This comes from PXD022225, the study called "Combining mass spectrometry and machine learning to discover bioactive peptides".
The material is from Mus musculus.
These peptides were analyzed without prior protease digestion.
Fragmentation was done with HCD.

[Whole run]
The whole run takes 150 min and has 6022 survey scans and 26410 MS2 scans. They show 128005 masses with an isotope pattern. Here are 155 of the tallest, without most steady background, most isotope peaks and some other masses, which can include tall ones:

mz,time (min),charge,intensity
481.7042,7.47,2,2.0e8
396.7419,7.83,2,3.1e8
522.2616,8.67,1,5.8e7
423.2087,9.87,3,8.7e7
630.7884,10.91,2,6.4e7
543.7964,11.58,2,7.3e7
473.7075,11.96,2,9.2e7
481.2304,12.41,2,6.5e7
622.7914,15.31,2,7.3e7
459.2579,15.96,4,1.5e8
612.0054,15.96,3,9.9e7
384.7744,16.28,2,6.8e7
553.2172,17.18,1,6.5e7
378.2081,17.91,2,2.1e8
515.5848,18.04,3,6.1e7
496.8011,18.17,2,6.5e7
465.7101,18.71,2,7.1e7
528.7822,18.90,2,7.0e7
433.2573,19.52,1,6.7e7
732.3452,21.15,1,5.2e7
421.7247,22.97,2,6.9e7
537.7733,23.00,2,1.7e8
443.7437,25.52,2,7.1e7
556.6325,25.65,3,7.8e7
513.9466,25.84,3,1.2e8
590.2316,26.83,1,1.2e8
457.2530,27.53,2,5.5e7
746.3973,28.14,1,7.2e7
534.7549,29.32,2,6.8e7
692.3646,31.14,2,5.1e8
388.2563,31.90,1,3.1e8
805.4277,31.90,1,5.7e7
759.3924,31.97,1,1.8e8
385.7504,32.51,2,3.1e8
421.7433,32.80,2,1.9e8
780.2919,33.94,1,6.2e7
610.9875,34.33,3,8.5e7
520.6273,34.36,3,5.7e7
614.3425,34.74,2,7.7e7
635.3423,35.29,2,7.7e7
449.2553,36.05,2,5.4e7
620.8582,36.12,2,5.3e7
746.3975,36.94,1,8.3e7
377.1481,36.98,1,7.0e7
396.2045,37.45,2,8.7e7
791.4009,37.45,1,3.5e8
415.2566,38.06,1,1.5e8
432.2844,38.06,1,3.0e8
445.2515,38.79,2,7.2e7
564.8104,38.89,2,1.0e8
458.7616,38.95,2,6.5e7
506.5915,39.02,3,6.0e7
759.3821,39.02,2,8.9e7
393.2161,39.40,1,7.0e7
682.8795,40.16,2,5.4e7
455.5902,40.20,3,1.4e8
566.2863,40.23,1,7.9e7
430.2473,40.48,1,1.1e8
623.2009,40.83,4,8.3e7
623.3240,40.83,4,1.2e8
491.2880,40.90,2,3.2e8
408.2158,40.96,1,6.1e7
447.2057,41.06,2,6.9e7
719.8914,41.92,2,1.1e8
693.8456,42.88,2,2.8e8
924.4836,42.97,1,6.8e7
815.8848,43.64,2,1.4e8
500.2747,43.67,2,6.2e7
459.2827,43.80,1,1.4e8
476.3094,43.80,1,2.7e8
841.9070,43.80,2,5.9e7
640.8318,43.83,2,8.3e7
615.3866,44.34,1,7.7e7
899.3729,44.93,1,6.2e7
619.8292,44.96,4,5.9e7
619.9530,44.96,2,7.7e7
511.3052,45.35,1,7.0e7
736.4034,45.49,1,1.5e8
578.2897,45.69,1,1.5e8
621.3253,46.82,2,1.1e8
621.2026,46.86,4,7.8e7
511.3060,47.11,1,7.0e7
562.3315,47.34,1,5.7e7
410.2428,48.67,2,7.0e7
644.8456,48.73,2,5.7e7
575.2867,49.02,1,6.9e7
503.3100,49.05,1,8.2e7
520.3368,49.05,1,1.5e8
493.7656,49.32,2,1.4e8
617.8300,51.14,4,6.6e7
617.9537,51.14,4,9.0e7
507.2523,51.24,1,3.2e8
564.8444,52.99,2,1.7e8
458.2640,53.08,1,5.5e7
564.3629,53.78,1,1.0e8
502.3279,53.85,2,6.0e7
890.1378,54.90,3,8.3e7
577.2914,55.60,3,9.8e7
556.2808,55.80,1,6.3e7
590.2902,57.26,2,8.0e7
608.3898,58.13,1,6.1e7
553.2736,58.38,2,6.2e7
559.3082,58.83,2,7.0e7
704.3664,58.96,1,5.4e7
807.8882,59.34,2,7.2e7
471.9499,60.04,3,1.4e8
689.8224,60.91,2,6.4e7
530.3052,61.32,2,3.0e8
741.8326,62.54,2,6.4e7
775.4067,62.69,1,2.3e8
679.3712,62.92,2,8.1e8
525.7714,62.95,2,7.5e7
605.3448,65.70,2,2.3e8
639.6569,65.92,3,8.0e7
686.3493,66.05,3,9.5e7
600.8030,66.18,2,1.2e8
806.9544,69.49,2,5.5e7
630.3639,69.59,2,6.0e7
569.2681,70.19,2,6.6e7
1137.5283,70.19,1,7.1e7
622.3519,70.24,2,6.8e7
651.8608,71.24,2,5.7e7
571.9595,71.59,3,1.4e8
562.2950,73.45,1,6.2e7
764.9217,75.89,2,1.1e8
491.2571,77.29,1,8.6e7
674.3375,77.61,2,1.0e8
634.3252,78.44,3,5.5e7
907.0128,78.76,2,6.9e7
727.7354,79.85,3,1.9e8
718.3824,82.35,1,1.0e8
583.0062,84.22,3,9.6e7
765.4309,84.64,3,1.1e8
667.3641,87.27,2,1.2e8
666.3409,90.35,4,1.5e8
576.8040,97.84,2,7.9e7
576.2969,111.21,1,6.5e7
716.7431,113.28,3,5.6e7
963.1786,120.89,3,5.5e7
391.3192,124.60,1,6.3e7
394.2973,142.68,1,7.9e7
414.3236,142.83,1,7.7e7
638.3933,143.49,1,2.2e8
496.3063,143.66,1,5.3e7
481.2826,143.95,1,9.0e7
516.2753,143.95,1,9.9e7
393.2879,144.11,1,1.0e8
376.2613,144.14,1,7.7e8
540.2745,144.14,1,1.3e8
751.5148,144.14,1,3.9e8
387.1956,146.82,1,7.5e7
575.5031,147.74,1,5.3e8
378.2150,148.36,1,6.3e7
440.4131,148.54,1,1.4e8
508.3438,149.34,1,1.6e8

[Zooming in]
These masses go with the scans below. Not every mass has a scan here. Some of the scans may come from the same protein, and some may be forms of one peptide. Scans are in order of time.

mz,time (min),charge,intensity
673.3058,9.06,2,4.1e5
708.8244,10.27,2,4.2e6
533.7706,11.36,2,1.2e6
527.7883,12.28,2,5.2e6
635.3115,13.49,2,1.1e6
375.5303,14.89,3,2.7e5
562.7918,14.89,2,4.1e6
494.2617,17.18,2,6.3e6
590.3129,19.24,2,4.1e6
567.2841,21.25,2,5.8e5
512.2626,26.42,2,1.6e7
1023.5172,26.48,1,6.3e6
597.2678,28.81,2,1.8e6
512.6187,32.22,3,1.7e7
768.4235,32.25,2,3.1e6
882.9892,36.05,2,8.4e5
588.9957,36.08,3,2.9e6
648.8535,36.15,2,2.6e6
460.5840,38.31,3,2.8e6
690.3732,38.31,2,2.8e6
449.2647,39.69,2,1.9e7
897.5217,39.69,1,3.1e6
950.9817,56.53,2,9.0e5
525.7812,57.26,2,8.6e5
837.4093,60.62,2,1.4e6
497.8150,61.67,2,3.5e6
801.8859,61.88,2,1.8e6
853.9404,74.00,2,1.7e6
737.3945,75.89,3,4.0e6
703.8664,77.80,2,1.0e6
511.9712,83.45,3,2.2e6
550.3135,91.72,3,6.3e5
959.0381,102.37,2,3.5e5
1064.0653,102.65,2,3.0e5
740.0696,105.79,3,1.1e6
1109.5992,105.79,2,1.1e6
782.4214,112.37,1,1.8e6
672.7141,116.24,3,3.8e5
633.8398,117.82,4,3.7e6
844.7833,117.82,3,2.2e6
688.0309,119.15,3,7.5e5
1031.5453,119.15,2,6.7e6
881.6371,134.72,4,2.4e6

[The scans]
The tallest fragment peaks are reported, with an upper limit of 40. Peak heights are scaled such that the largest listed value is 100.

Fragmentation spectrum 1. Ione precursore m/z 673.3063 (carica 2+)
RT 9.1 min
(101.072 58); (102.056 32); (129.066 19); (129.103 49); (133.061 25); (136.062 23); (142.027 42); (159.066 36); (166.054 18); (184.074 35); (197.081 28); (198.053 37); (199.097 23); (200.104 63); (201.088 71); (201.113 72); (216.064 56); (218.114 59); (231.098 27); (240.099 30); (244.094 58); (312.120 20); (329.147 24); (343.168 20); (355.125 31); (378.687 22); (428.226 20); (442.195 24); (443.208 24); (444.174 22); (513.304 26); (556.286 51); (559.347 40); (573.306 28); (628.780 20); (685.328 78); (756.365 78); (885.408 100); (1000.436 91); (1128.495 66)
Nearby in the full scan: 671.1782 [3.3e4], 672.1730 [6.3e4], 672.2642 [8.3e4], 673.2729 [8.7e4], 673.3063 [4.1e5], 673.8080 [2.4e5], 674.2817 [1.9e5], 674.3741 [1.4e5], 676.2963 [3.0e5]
What it could be:
1. RAEAQEAEDQQA	firm, 99%
Peak labels: immonium Q 101.07 | immonium E 102.06 | y2-H2O 200.10 | y2-NH3 201.09 | y2 218.11 | int. DQ 244.09 | y3-NH3 329.15 | b6++ 343.17 | b7++ 378.69 | b4 428.23 | b8++ 443.21 | y4-NH3 444.17 | b5 556.29 | b11++ 628.78 | b6 685.33 | b7 756.37 | b8 885.41 | b9 1000.44 | b10 1128.50

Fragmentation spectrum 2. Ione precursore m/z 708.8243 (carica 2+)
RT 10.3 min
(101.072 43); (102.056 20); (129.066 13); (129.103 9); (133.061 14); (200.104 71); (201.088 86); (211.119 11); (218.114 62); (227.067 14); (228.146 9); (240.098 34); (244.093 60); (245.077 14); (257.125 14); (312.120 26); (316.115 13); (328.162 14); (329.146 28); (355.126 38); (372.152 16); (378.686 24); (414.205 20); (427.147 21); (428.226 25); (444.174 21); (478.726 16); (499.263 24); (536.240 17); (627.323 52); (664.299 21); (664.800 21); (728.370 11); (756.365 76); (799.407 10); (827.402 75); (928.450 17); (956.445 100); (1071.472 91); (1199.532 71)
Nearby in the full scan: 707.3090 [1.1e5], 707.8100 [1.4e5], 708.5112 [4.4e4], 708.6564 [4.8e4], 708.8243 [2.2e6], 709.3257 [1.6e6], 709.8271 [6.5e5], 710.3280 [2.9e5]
Against scan 1, the neutral mass is about 71.04 Da heavier. Shared peaks include scan 1's y2. Shifted by that mass, divided by the ion's charge: that scan's b4 to 499.26 (b5 here), b5 to 627.32 (b6 here), b6 to 756.37 (b7 here), b6++ to 378.69 (b7++ here), b7 to 827.40 (b8 here).
What it could be:
1. ARAEAQEAEDQQA	firm, 99%
Peak labels: immonium Q 101.07 | immonium E 102.06 | y2-H2O 200.10 | y2-NH3 201.09 | b2-NH3 211.12 | y2 218.11 | int. ED-H2O 227.07 | b2 228.15 | int. DQ 244.09 | int. ED 245.08 | int. QQ 257.13 | int. AED 316.12 | y3-H2O 328.16 | y3-NH3 329.15 | int. DQQ 372.15 | b7++ 378.69 | b8++ 414.21 | b4 428.23 | y4-NH3 444.17 | b9++ 478.73 | b5 499.26 | b10++ 536.24 | b6 627.32 | b12++ 664.30 | b12++ iso1 664.80 | a7 728.37 | b7 756.37 | a8 799.41 | b8 827.40 | a9 928.45 | b9 956.45 | b10 1071.47 | b11 1199.53

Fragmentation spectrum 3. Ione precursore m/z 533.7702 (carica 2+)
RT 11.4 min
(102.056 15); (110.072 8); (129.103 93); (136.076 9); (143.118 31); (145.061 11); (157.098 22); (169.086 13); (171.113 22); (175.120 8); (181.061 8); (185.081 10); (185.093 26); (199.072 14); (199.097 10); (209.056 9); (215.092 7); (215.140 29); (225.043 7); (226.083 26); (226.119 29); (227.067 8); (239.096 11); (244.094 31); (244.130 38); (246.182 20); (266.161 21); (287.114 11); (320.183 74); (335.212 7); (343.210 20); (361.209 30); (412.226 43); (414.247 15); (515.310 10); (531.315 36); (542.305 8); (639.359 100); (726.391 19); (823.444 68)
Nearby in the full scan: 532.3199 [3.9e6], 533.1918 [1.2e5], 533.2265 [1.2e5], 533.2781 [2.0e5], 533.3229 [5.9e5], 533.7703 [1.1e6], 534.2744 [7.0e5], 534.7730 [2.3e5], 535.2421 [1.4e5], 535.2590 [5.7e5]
What it could be:
1. ENPSPQAPAR	firm, 99%
Peak labels: a1 102.06 | int. PS-CO 157.10 | y1 175.12 | int. PS 185.09 | b2-H2O 226.08 | int. PQ 226.12 | b2-NH3 227.07 | b2 244.09 | y6++ 320.18 | y3 343.21 | y8++ 412.23 | y4 414.25 | y5 542.31 | y6 639.36 | y7 726.39 | y8 823.44

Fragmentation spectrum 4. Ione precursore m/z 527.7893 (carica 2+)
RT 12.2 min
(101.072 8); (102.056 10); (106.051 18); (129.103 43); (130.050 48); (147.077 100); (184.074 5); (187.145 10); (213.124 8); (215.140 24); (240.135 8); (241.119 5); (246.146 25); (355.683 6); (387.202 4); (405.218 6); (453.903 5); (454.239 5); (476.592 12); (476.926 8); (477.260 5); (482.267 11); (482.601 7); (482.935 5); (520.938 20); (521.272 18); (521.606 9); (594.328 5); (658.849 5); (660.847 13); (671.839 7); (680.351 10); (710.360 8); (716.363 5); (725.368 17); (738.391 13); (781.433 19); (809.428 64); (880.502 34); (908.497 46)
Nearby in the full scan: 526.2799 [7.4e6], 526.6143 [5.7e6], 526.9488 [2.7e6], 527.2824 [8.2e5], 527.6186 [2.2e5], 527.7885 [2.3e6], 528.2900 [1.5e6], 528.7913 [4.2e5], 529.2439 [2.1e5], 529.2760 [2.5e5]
What it could be:
1. VPRGEAAGAVQ	good, 90%
Peak labels: immonium Q 101.07 | immonium E 102.06 | y1-NH3 130.05 | y1 147.08 | y2 246.15 | b9++ 405.22 | b8 738.39 | a9 781.43 | b9 809.43 | a10 880.50 | b10 908.50

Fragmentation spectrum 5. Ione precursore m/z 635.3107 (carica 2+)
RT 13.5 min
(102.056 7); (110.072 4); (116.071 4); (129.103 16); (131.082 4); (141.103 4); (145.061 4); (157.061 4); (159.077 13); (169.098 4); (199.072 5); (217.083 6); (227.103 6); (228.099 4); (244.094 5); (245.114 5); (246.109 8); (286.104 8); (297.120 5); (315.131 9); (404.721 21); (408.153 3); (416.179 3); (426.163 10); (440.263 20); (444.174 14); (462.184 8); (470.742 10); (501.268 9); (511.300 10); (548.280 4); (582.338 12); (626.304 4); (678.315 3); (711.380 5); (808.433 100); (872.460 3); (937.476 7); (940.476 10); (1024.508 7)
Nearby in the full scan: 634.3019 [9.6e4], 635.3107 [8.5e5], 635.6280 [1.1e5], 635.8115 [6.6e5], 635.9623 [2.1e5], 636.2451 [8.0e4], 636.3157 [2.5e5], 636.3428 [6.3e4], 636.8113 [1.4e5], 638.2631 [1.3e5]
What it could be:
1. TGSSEPEAAPAPR	firm, 99%
Peak labels: immonium E 102.06 | a2 131.08 | int. AP-CO 141.10 | int. GS 145.06 | b2 159.08 | int. AP 169.10 | int. SE-H2O 199.07 | int. SE 217.08 | int. EP 227.10 | b3-H2O 228.10 | b3 246.11 | b4-H2O 315.13 | y8++ 404.72 | y4 440.26 | b5-H2O 444.17 | b5 462.18 | y5 511.30 | y6 582.34 | precursor-H2O++ 626.30 | y7 711.38 | y8 808.43 | y9 937.48 | y10 1024.51

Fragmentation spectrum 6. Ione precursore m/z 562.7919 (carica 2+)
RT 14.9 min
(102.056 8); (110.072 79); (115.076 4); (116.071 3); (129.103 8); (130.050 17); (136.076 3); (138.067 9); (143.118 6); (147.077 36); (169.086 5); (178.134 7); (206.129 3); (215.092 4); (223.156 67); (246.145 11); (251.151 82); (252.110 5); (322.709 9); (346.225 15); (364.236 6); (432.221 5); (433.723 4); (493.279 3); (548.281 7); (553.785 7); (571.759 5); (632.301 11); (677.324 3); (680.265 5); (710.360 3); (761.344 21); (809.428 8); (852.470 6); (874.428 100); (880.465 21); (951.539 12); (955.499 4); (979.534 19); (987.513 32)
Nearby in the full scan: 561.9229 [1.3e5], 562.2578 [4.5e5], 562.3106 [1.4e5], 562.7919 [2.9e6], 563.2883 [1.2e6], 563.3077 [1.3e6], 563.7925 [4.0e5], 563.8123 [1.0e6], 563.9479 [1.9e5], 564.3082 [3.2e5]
What it could be:
1. HLLEAERQE	firm, 99%
Peak labels: immonium E 102.06 | immonium H 110.07 | y1-H2O 130.05 | a2 223.16 | b2 251.15 | b3-H2O 346.23 | b3 364.24 | y3 432.22 | b4 493.28 | precursor-H2O++ 553.79 | y5 632.30 | y6 761.34 | y7 874.43 | y8 987.51

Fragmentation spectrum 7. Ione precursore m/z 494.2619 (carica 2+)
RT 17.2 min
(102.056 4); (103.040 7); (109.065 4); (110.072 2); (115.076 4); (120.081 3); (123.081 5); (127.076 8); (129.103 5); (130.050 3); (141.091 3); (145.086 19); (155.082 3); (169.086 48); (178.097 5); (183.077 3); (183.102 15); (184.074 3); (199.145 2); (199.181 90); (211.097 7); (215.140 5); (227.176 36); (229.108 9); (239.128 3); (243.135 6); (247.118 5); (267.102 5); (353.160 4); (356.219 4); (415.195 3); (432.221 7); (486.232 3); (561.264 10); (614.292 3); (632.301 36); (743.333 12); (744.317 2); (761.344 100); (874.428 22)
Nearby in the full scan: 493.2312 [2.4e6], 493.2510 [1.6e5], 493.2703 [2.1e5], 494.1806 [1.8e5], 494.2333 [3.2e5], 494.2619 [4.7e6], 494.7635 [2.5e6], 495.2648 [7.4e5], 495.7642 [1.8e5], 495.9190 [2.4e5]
Against scan 6, this peptide measures about 137.06 Da lighter. Shared peaks include scan 6's y3, y5, y6 and y7. Shifted by that mass: that scan's b3 to 227.18 (b2 here), b4 to 356.22 (b3 here).
What it could be:
1. LLEAERQE	firm, 99%
Peak labels: immonium E 102.06 | y1-H2O 130.05 | a2 199.18 | int. LE-CO 215.14 | b2 227.18 | int. LE 243.14 | b3 356.22 | y3-NH3 415.20 | y3 432.22 | int. EAER 486.23 | y4 561.26 | y5-H2O 614.29 | y5 632.30 | y6-H2O 743.33 | y6-NH3 744.32 | y6 761.34 | y7 874.43

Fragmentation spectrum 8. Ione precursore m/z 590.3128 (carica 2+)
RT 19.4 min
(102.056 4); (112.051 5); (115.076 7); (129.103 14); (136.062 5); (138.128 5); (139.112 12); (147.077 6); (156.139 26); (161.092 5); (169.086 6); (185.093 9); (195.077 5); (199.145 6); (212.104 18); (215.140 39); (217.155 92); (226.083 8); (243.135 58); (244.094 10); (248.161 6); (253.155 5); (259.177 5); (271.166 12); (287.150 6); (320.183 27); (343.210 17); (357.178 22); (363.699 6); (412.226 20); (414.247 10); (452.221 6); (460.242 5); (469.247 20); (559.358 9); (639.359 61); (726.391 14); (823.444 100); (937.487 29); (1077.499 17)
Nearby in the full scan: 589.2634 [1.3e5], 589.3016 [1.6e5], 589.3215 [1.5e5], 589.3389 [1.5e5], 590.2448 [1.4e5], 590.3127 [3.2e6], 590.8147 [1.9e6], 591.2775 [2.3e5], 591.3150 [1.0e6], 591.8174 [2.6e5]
Compared with scan 3, the neutral mass is about 113.09 Da heavier. The peaks in common include scan 3's y3, y4, y6, y6++, y7, y8 and y8++. Shifted by that mass: scan 3's b2 to 357.18 (b3 here).
What it could be:
1. LENPSPQAPAR	firm, 99%
Peak labels: immonium E 102.06 | int. PS 185.09 | int. NP 212.10 | a2 215.14 | int. EN-H2O 226.08 | b2 243.14 | int. EN 244.09 | y6++ 320.18 | y3 343.21 | b3 357.18 | y7++ 363.70 | y8++ 412.23 | y4 414.25 | y9-H2O++ 460.24 | y9++ 469.25 | y6 639.36 | y7 726.39 | y8 823.44 | y9 937.49

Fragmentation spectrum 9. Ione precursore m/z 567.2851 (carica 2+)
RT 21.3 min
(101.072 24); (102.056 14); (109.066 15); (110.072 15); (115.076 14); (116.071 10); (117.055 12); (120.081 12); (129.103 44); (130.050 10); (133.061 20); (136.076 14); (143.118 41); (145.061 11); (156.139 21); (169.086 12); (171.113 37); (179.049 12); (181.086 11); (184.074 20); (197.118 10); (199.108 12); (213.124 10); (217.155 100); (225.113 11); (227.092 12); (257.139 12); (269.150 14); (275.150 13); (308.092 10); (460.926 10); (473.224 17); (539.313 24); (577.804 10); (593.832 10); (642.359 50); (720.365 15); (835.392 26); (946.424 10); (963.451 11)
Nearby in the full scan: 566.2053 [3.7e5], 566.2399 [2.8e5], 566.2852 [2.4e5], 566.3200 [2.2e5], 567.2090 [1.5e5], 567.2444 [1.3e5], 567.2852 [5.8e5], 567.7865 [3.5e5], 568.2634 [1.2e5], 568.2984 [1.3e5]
What it could be:
1. GLQDGLRSSSN	good, 90%
Peak labels: immonium Q 101.07 | y1 133.06 | a2 143.12 | b2 171.11 | y9-H2O++ 473.22 | y7 720.37 | y8 835.39 | y9-NH3 946.42 | y9 963.45

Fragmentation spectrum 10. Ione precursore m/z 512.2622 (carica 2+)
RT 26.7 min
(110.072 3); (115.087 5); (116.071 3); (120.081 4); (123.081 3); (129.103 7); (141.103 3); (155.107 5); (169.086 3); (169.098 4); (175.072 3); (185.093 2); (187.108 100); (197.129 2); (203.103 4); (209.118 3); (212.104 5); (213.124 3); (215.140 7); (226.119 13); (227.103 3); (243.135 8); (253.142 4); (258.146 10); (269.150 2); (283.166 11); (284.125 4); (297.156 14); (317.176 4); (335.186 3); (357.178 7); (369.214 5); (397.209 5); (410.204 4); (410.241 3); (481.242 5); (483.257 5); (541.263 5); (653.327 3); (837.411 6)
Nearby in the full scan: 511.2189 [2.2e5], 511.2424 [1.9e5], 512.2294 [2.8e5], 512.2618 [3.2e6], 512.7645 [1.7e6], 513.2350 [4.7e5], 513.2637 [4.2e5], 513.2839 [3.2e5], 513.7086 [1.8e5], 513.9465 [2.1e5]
Against scan 8, this peptide measures about 156.10 Da lighter. The peaks in common include that scan's b2 and b3. Moved by the same mass: scan 8's y3 to 187.11 (y2 here), y4 to 258.15 (y3 here), y6 to 483.26 (y5 here).
What it could be:
1. LENPSPQAPA	firm, 99%
Peak labels: y2-H2O 169.10 | int. PS 185.09 | y2 187.11 | int. NP 212.10 | a2 215.14 | int. PQ 226.12 | b2 243.14 | y3 258.15 | int. PQA 297.16 | b3 357.18 | int. PSPQ 410.20 | int. PSPQA 481.24 | y5 483.26 | b5 541.26 | b8 837.41

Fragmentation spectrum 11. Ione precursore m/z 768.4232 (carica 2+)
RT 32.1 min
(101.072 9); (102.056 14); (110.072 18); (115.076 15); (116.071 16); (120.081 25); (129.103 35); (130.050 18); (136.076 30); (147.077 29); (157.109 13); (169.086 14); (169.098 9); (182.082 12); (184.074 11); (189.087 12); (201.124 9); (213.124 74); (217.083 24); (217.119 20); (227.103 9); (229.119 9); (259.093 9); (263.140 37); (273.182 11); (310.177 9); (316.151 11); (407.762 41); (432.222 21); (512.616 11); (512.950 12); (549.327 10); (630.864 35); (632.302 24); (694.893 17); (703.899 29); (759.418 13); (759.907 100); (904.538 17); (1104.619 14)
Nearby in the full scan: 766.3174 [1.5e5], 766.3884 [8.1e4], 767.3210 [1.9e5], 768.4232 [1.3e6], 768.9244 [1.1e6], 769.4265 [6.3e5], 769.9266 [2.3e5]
Relative to scan 6, this peptide measures about 411.26 Da heavier. Recurring here: that scan's y3 and y5. Shifted by that mass: scan 6's b4 to 904.54 (b8 here).
What it could be:
1. RALAHLLEAERQE	good, 90%
Peak labels: immonium Q 101.07 | immonium E 102.06 | immonium H 110.07 | y1-H2O 130.05 | y2-NH3 259.09 | y3 432.22 | b5 549.33 | b11++ 630.86 | y5 632.30 | b12++ 694.89 | precursor-H2O++ 759.42 | precursor-NH3++ 759.91 | b8 904.54 | b10 1104.62

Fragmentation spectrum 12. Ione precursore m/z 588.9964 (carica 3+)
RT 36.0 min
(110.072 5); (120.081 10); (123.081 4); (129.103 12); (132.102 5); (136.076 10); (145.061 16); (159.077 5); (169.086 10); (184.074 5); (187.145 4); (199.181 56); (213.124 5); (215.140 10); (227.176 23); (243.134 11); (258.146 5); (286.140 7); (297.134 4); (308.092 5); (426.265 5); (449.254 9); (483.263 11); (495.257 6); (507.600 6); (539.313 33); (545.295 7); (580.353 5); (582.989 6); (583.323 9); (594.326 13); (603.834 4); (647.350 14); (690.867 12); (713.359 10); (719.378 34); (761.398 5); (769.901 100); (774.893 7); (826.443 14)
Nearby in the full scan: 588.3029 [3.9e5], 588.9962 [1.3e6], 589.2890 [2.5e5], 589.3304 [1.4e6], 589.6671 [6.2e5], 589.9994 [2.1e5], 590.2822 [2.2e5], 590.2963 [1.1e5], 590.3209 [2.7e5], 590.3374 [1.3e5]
What it could be:
1. ILTGSSEPEAAPAPRRL	firm, 99%
Peak labels: y1 132.10 | int. GS 145.06 | int. TG 159.08 | int. LT-CO 187.15 | a2 199.18 | int. LT 215.14 | b2 227.18 | y8++ 426.27 | y10++ 539.31 | precursor-H2O+++ 582.99 | precursor-NH3+++ 583.32 | y11++ 603.83 | y12++ 647.35 | y13++ 690.87 | y14++ 719.38 | y15++ 769.90 | y16++ 826.44

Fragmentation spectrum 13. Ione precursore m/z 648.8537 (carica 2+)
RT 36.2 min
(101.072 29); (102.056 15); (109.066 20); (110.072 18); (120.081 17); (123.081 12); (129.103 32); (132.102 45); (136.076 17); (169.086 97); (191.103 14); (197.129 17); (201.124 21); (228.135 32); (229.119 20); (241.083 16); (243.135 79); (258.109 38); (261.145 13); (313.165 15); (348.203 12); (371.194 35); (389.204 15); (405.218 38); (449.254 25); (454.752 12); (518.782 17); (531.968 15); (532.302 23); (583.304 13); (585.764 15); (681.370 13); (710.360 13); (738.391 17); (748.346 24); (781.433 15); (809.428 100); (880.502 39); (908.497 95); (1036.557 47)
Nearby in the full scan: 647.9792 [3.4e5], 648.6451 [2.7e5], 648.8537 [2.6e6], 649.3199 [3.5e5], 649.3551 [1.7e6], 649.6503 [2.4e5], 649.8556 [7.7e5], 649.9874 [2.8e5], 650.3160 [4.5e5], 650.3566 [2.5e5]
Against scan 4, this peptide measures about 242.13 Da heavier. The peaks in common include scan 4's b8, b9, b9++ and b10. Shifted by that mass: that scan's y1 to 389.20 (y3 here).
What it could be:
1. VPRGEAAGAVQEL	firm, 99%
Peak labels: immonium Q 101.07 | immonium E 102.06 | y1 132.10 | b2 197.13 | int. VQ 228.14 | y2-H2O 243.14 | int. QE 258.11 | y2 261.15 | y3-H2O 371.19 | y3 389.20 | b9++ 405.22 | b10++ 454.75 | b11++ 518.78 | b12++ 583.30 | b7 681.37 | b8 738.39 | a9 781.43 | b9 809.43 | a10 880.50 | b10 908.50 | b11 1036.56

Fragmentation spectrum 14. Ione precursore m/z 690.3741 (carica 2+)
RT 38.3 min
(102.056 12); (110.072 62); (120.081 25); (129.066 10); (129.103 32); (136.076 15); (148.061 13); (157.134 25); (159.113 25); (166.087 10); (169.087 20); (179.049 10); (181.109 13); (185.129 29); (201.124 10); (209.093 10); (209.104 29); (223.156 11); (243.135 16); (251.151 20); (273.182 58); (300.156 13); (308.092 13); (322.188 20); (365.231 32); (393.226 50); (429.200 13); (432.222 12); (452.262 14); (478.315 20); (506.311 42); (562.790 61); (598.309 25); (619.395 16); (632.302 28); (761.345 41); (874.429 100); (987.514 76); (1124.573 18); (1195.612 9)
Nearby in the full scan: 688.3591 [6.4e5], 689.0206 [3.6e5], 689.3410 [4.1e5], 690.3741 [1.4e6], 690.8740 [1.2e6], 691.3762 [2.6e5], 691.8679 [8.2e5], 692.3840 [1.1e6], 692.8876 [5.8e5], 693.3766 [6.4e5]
Compared with scan 11, this peptide measures about 156.10 Da lighter. Recurring here: scan 11's y3 and y5. Moved by the same mass: scan 11's b5 to 393.23 (b4 here).
What it could be:
1. ALAHLLEAERQE	firm, 99%
Peak labels: immonium E 102.06 | immonium H 110.07 | y1 148.06 | a2 157.13 | int. AH-CO 181.11 | b2 185.13 | int. AH 209.10 | int. HL-CO 223.16 | int. LE 243.14 | int. HL 251.15 | int. LAH 322.19 | a4 365.23 | b4 393.23 | y3 432.22 | a5 478.32 | b5 506.31 | y9++ 562.79 | y10++ 598.31 | b6 619.40 | y5 632.30 | y6 761.35 | y7 874.43 | y8 987.51 | y9 1124.57 | y10 1195.61

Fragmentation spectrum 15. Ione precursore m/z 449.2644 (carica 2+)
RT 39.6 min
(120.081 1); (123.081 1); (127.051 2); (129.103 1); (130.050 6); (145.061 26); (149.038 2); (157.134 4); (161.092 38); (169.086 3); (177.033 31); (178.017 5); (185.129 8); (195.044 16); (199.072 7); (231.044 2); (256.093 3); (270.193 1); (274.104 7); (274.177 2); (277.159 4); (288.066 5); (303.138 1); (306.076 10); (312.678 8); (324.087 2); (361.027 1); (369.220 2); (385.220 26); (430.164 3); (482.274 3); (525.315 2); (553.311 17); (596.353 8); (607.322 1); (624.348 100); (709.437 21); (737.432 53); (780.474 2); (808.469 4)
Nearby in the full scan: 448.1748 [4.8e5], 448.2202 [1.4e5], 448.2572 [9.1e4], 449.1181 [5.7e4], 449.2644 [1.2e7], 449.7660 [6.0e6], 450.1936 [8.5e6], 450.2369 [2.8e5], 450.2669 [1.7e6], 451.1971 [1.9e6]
What it could be:
1. RLDPAALAA	firm, 99%
Peak labels: int. AL-CO 157.13 | y2 161.09 | int. AL 185.13 | b2 270.19 | y3 274.18 | b5++ 277.16 | b6++ 312.68 | b7++ 369.22 | b3 385.22 | b4 482.27 | a5 525.32 | b5 553.31 | a6 596.35 | b6-NH3 607.32 | b6 624.35 | a7 709.44 | b7 737.43 | a8 780.47 | b8 808.47

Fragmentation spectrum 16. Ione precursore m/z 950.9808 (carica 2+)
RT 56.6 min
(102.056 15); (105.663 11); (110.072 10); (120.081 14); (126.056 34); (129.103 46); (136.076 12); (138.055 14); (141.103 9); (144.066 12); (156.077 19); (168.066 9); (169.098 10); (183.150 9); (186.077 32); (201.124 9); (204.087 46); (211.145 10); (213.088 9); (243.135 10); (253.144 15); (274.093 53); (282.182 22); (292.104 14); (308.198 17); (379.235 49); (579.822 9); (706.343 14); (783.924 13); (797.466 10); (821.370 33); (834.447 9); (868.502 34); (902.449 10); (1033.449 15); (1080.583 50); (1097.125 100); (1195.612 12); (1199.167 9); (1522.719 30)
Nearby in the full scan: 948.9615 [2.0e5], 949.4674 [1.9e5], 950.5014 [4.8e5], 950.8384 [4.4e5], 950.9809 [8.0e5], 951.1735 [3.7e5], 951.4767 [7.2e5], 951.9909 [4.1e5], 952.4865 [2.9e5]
What it could be:
1. PPLAPDDDPDAPAAQLARA	good, 90%
Peak labels: int. PLA 282.18 | b3 308.20 | b4 379.24 | b7 706.34 | y8 797.47 | b8 821.37 | y9 868.50 | y18++ 902.45 | b10 1033.45 | y11 1080.58 | y12 1195.61 | y15 1522.72

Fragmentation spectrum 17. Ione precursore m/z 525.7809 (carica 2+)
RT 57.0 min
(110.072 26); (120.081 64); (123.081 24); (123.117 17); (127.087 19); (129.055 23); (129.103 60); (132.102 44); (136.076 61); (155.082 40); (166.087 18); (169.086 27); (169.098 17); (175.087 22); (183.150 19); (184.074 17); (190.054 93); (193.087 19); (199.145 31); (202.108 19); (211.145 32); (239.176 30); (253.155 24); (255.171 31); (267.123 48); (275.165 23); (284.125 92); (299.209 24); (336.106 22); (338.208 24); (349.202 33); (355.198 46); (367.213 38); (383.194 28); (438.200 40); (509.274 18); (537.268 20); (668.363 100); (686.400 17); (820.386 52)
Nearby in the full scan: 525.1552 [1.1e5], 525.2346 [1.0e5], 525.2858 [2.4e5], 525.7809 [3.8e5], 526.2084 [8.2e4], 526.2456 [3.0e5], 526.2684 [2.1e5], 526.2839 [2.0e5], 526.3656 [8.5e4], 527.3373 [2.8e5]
What it could be:
1. GPEVPPENVL	firm, 99%
Peak labels: a2 127.09 | y1 132.10 | b2 155.08 | b3 284.13 | a4 355.20 | b4 383.19 | int. PPEN 438.20 | int. PPENV 537.27 | y6 668.36 | b8 820.39

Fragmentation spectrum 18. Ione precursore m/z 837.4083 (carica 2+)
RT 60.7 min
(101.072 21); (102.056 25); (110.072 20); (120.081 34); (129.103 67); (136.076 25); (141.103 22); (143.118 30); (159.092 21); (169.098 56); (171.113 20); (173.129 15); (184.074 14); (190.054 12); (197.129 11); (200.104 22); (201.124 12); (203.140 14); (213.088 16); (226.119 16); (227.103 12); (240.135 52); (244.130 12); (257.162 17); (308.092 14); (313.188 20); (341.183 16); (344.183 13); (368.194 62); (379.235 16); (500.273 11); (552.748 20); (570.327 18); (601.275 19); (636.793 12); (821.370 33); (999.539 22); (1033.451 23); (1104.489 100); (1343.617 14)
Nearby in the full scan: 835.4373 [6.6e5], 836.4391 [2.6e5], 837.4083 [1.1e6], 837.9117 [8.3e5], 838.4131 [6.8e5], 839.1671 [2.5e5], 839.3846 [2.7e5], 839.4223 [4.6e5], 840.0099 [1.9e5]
Against scan 16, this peptide measures about 227.14 Da lighter. Recurring here: scan 16's b4, b8 and b10. Shifted by that mass: that scan's y8 to 570.33 (y6 here).
What it could be:
1. PPLAPDDDPDAPAAQLA	good, 90%
Peak labels: immonium Q 101.07 | y2 203.14 | int. APA 240.14 | y3-H2O 313.19 | int. PAAQ 368.19 | b4 379.24 | y6 570.33 | b8 821.37 | b10 1033.45 | b11 1104.49 | b14 1343.62

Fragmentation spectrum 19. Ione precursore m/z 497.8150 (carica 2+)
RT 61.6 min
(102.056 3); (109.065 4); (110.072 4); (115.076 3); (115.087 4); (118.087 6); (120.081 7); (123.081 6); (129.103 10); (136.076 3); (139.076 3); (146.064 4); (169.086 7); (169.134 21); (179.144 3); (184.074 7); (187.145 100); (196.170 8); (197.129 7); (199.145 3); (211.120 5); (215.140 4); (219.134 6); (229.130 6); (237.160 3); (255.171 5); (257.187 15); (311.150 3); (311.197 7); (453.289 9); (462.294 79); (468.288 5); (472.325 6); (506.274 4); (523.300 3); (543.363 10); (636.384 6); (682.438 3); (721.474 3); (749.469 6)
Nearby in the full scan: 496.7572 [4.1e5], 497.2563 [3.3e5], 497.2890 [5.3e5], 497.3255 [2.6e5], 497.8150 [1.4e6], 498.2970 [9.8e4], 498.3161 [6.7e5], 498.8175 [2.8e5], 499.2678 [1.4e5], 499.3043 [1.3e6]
What it could be:
1. [-17.0265]-QLARALLRA	firm, 99%
Peak labels: a2 197.13 | y2-NH3 229.13 | b8++ 453.29 | y4 472.33 | b5-NH3 506.27 | b5 523.30 | y5 543.36 | b6 636.38 | y6-NH3 682.44 | a7 721.47 | b7 749.47

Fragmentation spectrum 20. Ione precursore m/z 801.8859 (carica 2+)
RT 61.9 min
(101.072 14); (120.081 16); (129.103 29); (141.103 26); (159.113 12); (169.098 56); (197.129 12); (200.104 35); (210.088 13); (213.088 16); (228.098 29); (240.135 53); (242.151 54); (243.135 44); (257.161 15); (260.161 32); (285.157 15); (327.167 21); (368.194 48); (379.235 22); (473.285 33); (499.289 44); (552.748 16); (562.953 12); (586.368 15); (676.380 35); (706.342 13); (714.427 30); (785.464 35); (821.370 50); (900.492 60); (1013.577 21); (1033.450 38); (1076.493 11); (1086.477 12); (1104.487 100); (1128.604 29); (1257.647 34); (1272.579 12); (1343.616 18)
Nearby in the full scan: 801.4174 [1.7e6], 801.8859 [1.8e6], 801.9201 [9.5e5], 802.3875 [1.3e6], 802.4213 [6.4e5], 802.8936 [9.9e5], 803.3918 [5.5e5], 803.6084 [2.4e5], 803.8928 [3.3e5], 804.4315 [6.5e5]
Against scan 18, this peptide measures about 71.04 Da lighter. Recurring here: scan 18's b4, b8, b10, b11 and b14. Shifted by that mass: scan 18's y6 to 499.29 (y5 here).
What it could be:
1. PPLAPDDDPDAPAAQL	good, 90%
Peak labels: immonium Q 101.07 | int. APA 240.14 | y2-H2O 242.15 | y2-NH3 243.14 | y2 260.16 | int. PAAQ 368.19 | b4 379.24 | y5 499.29 | b7 706.34 | b8 821.37 | b10 1033.45 | a11 1076.49 | b11-H2O 1086.48 | b11 1104.49 | b13 1272.58 | b14 1343.62
Probable second peptide in the scan: ASSVEDIDAGAIGQRL (2+), giving y4 473.29 | y5 586.37 | y7 714.43 | y8 785.46 | y9 900.49 | y10 1013.58 | y11 1128.60 | y12 1257.65

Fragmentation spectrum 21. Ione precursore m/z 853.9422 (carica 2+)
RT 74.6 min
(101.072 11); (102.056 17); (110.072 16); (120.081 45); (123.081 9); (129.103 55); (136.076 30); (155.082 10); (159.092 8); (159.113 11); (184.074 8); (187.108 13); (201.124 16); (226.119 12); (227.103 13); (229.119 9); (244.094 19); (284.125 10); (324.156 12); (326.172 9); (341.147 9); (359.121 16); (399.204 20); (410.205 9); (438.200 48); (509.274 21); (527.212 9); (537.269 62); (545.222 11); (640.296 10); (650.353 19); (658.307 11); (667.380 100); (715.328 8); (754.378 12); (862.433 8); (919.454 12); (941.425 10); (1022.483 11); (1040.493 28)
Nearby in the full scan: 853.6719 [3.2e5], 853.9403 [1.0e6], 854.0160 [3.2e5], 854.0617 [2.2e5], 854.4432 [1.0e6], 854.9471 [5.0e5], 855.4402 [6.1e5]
What it could be:
1. SVDQDLGPEVPPENVL-[-0.9840]	good, 90%
Peak labels: immonium Q 101.07 | immonium E 102.06 | a2 159.11 | b2 187.11 | b3-H2O 284.13 | int. PPE 324.16 | int. PEV 326.17 | int. PEN 341.15 | int. DQD 359.12 | int. PPEN 438.20 | b5-H2O 527.21 | int. PPENV 537.27 | b5 545.22 | b6-H2O 640.30 | y6-NH3 650.35 | b6 658.31 | y6 667.38 | b7 715.33 | b9 941.43 | b10-H2O 1022.48 | b10 1040.49

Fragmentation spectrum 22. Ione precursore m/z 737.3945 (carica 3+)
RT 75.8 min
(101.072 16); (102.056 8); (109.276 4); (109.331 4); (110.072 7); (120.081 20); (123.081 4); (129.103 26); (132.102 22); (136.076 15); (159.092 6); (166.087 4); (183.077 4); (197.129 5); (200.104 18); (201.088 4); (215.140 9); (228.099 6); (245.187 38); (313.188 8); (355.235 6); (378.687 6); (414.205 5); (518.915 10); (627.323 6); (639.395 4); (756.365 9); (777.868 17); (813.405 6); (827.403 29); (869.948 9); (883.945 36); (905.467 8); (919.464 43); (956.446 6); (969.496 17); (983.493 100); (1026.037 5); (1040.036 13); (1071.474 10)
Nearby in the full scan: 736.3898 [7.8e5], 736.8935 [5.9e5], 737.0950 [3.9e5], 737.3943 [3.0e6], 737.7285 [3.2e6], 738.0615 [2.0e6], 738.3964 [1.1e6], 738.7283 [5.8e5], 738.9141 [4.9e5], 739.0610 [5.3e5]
Compared with scan 2, the neutral mass is about 793.53 Da heavier. The peaks in common include scan 2's b6, b7, b7++, b8, b8++, b9 and b10.
What it could be:
1. ARAEAQEAEDQQARVLAQLL	firm, 99%
Peak labels: immonium Q 101.07 | immonium E 102.06 | y1 132.10 | int. AE-H2O 183.08 | int. AQ 200.10 | int. AE 201.09 | y2 245.19 | int. LAQ 313.19 | y3-H2O 355.24 | b7++ 378.69 | b8++ 414.21 | b6 627.32 | b7 756.37 | b14++ 777.87 | b8 827.40 | b16++ 883.95 | b17++ 919.46 | b9 956.45 | b18++ 983.49 | b19++ 1040.04 | b10 1071.47

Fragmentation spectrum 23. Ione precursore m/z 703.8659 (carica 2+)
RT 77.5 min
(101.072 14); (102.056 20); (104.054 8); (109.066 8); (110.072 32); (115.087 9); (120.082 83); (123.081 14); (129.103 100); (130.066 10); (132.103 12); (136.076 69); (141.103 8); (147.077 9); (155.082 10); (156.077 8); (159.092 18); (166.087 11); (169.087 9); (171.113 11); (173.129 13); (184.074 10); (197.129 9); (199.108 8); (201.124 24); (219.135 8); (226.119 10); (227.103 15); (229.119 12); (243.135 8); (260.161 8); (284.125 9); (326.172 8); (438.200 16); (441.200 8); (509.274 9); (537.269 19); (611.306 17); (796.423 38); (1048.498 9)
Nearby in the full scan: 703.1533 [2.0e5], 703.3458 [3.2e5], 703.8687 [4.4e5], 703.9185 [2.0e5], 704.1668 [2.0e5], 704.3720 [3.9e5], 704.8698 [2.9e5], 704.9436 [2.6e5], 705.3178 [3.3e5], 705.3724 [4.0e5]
What it could be:
1. DLGPEVPPENVLGA	good, 90%
Peak labels: immonium E 102.06 | y2 147.08 | a2 201.12 | b2 229.12 | y3 260.16 | b6 611.31 | y8 796.42 | b10 1048.50

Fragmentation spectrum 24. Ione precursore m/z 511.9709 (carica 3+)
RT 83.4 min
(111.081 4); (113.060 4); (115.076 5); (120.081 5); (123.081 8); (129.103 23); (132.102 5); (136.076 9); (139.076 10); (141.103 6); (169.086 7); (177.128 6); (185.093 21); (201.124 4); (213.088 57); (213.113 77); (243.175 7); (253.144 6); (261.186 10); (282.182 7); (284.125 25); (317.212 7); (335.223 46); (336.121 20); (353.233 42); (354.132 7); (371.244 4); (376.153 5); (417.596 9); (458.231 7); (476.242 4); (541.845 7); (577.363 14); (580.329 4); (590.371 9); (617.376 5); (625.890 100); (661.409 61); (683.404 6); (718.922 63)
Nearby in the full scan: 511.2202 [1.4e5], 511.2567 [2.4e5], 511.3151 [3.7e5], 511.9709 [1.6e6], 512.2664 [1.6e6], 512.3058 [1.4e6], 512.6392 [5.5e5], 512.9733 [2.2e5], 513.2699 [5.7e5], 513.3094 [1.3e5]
What it could be:
1. PDAPAAQLARALLRA	good, 90%
Peak labels: a2 185.09 | b2 213.09 | b3 284.13 | y12+++ 417.60 | y10++ 541.85 | y11++ 577.36 | y12-NH3++ 617.38 | y12++ 625.89 | y13++ 661.41 | y14++ 718.92

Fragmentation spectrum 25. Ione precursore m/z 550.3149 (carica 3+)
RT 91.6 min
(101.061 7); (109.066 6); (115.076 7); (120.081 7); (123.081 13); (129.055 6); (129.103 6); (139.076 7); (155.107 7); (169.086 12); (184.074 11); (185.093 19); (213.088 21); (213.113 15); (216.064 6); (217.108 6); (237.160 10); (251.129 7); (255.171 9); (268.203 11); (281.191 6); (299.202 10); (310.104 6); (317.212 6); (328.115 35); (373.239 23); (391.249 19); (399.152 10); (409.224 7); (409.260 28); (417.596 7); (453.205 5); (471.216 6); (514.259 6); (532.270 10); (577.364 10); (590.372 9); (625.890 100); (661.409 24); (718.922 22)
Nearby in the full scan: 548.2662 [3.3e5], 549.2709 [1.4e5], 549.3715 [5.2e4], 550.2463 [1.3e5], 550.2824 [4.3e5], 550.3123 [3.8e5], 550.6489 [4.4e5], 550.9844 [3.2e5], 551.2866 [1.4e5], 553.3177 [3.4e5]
Compared with scan 24, this peptide measures about 115.03 Da heavier. Shared peaks include scan 24's y11++, y12++, y13++ and y14++. Shifted by that mass: that scan's b2 to 328.12 (b3 here), b3 to 399.15 (b4 here).
What it could be:
1. DPDAPAAQLARALLRA	good, 90%
Peak labels: a2 185.09 | b2 213.09 | b3-H2O 310.10 | b3 328.12 | b4 399.15 | y11++ 577.36 | y12++ 625.89 | y13++ 661.41 | y14++ 718.92

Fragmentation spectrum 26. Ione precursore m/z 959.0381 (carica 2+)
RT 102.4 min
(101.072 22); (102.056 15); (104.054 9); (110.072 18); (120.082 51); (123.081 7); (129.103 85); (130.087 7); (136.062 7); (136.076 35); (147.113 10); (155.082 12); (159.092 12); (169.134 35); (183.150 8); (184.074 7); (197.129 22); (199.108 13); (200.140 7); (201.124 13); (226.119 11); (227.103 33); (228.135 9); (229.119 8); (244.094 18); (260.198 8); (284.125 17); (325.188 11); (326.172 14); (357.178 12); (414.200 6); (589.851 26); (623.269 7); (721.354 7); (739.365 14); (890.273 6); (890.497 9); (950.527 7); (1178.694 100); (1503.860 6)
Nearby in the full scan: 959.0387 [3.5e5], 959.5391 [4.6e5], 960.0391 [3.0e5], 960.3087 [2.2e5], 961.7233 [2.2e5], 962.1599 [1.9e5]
What it could be:
1. QDLGPEVPPENVLGALLR	tentative, 60%
2. other	tentative, 40%
Peak labels: a1 101.07 | immonium E 102.06 | b2 244.09 | int. GPE 284.13 | int. PEV 326.17 | b3 357.18 | b4 414.20 | y11++ 589.85 | b6-NH3 623.27 | b7-H2O 721.35 | b7 739.37 | y11 1178.69 | y14 1503.86

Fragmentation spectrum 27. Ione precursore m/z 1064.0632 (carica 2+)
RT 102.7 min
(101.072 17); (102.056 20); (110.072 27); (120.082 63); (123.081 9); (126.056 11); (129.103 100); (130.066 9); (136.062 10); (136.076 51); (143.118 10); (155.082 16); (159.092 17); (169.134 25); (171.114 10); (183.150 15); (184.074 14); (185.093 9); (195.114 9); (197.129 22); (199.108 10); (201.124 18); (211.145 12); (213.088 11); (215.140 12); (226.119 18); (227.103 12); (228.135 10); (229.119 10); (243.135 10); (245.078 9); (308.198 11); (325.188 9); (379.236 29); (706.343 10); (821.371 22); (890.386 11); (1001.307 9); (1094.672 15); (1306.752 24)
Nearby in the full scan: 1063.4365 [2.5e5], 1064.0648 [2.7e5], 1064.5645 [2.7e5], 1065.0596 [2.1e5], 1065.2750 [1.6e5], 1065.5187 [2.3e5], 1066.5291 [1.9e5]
Against scan 16, this peptide measures about 226.16 Da heavier. Shared peaks include that scan's b3, b4, b7 and b8. Moved by the same mass: scan 16's y9 to 1094.67 (y11 here), y11 to 1306.75 (y13 here).
What it could be:
1. PPLAPDDDPDAPAAQLARALL	good, 90%
Peak labels: immonium Q 101.07 | b2 195.11 | b3 308.20 | b4 379.24 | b7 706.34 | b8 821.37 | y11 1094.67 | y13 1306.75

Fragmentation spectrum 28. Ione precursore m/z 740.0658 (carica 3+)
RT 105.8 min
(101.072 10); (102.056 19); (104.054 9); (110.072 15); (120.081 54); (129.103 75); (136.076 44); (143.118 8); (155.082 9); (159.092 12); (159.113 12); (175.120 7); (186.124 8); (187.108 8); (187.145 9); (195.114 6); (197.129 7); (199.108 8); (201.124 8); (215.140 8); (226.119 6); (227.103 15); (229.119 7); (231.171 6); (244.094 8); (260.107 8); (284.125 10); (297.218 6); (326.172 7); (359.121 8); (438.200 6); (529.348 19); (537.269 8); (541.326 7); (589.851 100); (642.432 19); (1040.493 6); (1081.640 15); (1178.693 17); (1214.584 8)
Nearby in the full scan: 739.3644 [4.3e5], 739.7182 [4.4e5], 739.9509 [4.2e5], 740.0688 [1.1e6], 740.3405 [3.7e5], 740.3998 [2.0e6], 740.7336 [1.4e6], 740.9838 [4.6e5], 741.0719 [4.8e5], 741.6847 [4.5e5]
Compared with scan 21, this peptide measures about 511.31 Da heavier. The peaks in common include that scan's b2 and b10. Shifted by that mass: scan 21's y6 to 1178.69 (y11 here).
What it could be:
1. SVDQDLGPEVPPENVLGALLR	good, 90%
Peak labels: immonium Q 101.07 | immonium E 102.06 | a2 159.11 | y1 175.12 | b2 187.11 | b3-H2O 284.13 | int. PEV 326.17 | int. DQD 359.12 | int. PPEN 438.20 | y5 529.35 | int. PPENV 537.27 | y10++ 541.33 | y11++ 589.85 | y6 642.43 | b10 1040.49 | y10 1081.64 | y11 1178.69

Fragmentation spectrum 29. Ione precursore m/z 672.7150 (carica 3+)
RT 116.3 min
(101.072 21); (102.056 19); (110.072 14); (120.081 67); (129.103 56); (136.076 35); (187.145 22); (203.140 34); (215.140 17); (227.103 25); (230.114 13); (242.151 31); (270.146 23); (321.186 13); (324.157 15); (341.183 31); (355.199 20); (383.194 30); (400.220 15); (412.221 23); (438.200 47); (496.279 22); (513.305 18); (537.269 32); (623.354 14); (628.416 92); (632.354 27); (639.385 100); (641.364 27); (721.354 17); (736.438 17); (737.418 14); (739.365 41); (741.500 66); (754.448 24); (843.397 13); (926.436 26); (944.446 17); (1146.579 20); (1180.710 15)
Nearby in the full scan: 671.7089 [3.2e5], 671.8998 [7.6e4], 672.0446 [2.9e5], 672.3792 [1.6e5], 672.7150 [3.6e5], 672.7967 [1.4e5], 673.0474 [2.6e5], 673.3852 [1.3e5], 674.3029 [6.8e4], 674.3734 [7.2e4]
What it could be:
1. QDLGPEVPPENVLGALLRV	tentative, 60%
2. other	tentative, 40%
Peak labels: a1 101.07 | immonium E 102.06 | int. LGA 242.15 | int. PPE 324.16 | int. DLGP 383.19 | int. PPEN 438.20 | int. PPENV 537.27 | y6 628.42 | y12++ 639.39 | b7-H2O 721.35 | b7 739.37 | y7 741.50 | y11 1180.71

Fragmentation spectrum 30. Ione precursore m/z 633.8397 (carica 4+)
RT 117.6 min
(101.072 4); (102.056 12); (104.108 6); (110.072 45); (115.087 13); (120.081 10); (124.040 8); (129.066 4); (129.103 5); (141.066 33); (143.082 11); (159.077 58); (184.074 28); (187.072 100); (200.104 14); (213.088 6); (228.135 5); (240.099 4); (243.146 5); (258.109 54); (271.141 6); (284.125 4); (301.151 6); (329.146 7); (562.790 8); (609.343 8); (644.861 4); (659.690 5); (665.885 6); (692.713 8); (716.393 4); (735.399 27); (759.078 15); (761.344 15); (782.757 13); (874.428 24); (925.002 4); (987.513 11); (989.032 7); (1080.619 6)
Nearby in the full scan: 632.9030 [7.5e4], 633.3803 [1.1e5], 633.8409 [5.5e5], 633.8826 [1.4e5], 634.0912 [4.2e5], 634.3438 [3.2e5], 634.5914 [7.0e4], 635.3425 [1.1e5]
Compared with scan 14, this peptide measures about 1152.60 Da heavier. Shared peaks include scan 14's y6, y7, y8 and y9++.
What it could be:
1. GEAAGAVQELARALAHLLEAERQE	good, 90%
Peak labels: immonium Q 101.07 | immonium E 102.06 | immonium H 110.07 | int. AA-CO 115.09 | int. AG 129.07 | int. AA 143.08 | a2 159.08 | b2 187.07 | int. AAG 200.10 | int. VQ 228.14 | b3-H2O 240.10 | b3 258.11 | int. AAGA 271.14 | a4 301.15 | b4 329.15 | y9++ 562.79 | y17+++ 659.69 | y18+++ 692.71 | y19+++ 716.39 | y20+++ 735.40 | y21+++ 759.08 | y6 761.34 | y22+++ 782.76 | y7 874.43 | y16++ 925.00 | y8 987.51 | y17++ 989.03

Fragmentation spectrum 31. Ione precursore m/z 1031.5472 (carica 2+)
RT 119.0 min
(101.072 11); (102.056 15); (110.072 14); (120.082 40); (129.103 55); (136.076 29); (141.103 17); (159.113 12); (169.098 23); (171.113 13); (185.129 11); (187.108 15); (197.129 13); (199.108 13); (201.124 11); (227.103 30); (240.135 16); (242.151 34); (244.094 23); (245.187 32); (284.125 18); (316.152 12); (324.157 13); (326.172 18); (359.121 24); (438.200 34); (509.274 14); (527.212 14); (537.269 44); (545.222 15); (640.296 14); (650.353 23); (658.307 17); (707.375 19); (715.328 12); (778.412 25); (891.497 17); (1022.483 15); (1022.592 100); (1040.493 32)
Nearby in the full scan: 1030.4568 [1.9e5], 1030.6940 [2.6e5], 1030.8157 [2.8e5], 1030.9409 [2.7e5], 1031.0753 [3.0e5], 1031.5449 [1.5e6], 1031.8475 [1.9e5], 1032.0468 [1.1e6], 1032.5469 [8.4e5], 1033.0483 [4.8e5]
Compared with scan 28, the neutral mass is about 156.10 Da lighter. The peaks in common include that scan's b2 and b10. Moved by the same mass: that scan's y11 to 1022.59 (y10 here).
What it could be:
1. SVDQDLGPEVPPENVLGALL	good, 90%
Peak labels: immonium Q 101.07 | immonium E 102.06 | a2 159.11 | b2-H2O 169.10 | b2 187.11 | int. LGA 242.15 | y2 245.19 | b3-H2O 284.13 | int. PPE 324.16 | int. PEV 326.17 | int. DQD 359.12 | int. PPEN 438.20 | b5-H2O 527.21 | int. PPENV 537.27 | b5 545.22 | b6-H2O 640.30 | int. PPENVL 650.35 | b6 658.31 | b7 715.33 | b10-H2O 1022.48 | y10 1022.59 | b10 1040.49

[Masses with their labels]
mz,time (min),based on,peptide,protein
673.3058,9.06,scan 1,RAEAQEAEDQQA,Pcsk1n
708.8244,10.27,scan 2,ARAEAQEAEDQQA,Pcsk1n
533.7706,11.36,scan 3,ENPSPQAPAR,Pcsk1n
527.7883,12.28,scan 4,VPRGEAAGAVQ,Pcsk1n
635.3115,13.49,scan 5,TGSSEPEAAPAPR,Pcsk1n
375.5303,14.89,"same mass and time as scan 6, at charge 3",HLLEAERQE,Pcsk1n
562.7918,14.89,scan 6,HLLEAERQE,Pcsk1n
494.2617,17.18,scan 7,LLEAERQE,Pcsk1n
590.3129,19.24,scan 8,LENPSPQAPAR,Pcsk1n
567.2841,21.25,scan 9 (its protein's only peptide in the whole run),GLQDGLRSSSN,Gnl1 (rests on one peptide)
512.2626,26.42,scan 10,LENPSPQAPA,Pcsk1n
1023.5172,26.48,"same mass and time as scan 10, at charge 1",LENPSPQAPA,Pcsk1n
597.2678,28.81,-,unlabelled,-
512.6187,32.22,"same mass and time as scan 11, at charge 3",RALAHLLEAERQE,Pcsk1n
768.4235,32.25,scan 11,RALAHLLEAERQE,Pcsk1n
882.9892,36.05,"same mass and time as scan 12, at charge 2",ILTGSSEPEAAPAPRRL,Pcsk1n
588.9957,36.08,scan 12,ILTGSSEPEAAPAPRRL,Pcsk1n
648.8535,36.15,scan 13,VPRGEAAGAVQEL,Pcsk1n
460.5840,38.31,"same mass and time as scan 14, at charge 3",ALAHLLEAERQE,Pcsk1n
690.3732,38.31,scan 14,ALAHLLEAERQE,Pcsk1n
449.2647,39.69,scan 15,RLDPAALAA,Pcsk1n
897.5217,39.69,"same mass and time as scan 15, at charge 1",RLDPAALAA,Pcsk1n
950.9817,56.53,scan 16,PPLAPDDDPDAPAAQLARA,Pcsk1n
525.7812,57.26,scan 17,GPEVPPENVL,Pcsk1n
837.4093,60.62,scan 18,PPLAPDDDPDAPAAQLA,Pcsk1n
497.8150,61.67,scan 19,[-17.0265]-QLARALLRA,Pcsk1n
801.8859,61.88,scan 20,PPLAPDDDPDAPAAQL,Pcsk1n
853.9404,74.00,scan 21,SVDQDLGPEVPPENVL-[-0.9840],Pcsk1n
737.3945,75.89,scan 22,ARAEAQEAEDQQARVLAQLL,Pcsk1n
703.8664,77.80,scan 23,DLGPEVPPENVLGA,Pcsk1n
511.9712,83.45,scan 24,PDAPAAQLARALLRA,Pcsk1n
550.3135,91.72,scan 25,DPDAPAAQLARALLRA,Pcsk1n
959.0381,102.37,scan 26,QDLGPEVPPENVLGALLR (uncertain),"Pcsk1n, if the peptide is right"
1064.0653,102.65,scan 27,PPLAPDDDPDAPAAQLARALL,Pcsk1n
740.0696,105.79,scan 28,SVDQDLGPEVPPENVLGALLR,Pcsk1n
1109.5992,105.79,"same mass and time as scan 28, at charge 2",SVDQDLGPEVPPENVLGALLR,Pcsk1n
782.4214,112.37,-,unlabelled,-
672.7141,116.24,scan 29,QDLGPEVPPENVLGALLRV (uncertain),"Pcsk1n, if the peptide is right"
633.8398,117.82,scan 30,GEAAGAVQELARALAHLLEAERQE,Pcsk1n
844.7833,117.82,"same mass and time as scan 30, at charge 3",GEAAGAVQELARALAHLLEAERQE,Pcsk1n
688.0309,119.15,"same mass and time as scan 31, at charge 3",SVDQDLGPEVPPENVLGALL,Pcsk1n
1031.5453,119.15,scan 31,SVDQDLGPEVPPENVLGALL,Pcsk1n
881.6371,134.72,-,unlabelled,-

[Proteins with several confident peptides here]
- Scans 1, 2, 3, 4, 5, 6, 7, 8, 10, 11, 12, 13, 14, 15, 16, 17, 18, 19, 20, 21, 22, 23, 24, 25, 27, 28, 30 and 31: 28 peptides of ProSAAS (Pcsk1n, Q9QXV0). These scans cover residues 63-89, 91-110, 121-152, 200-216, 219-239 and 243-253 of its 258 residues. Scans 26 and 29 may belong here too.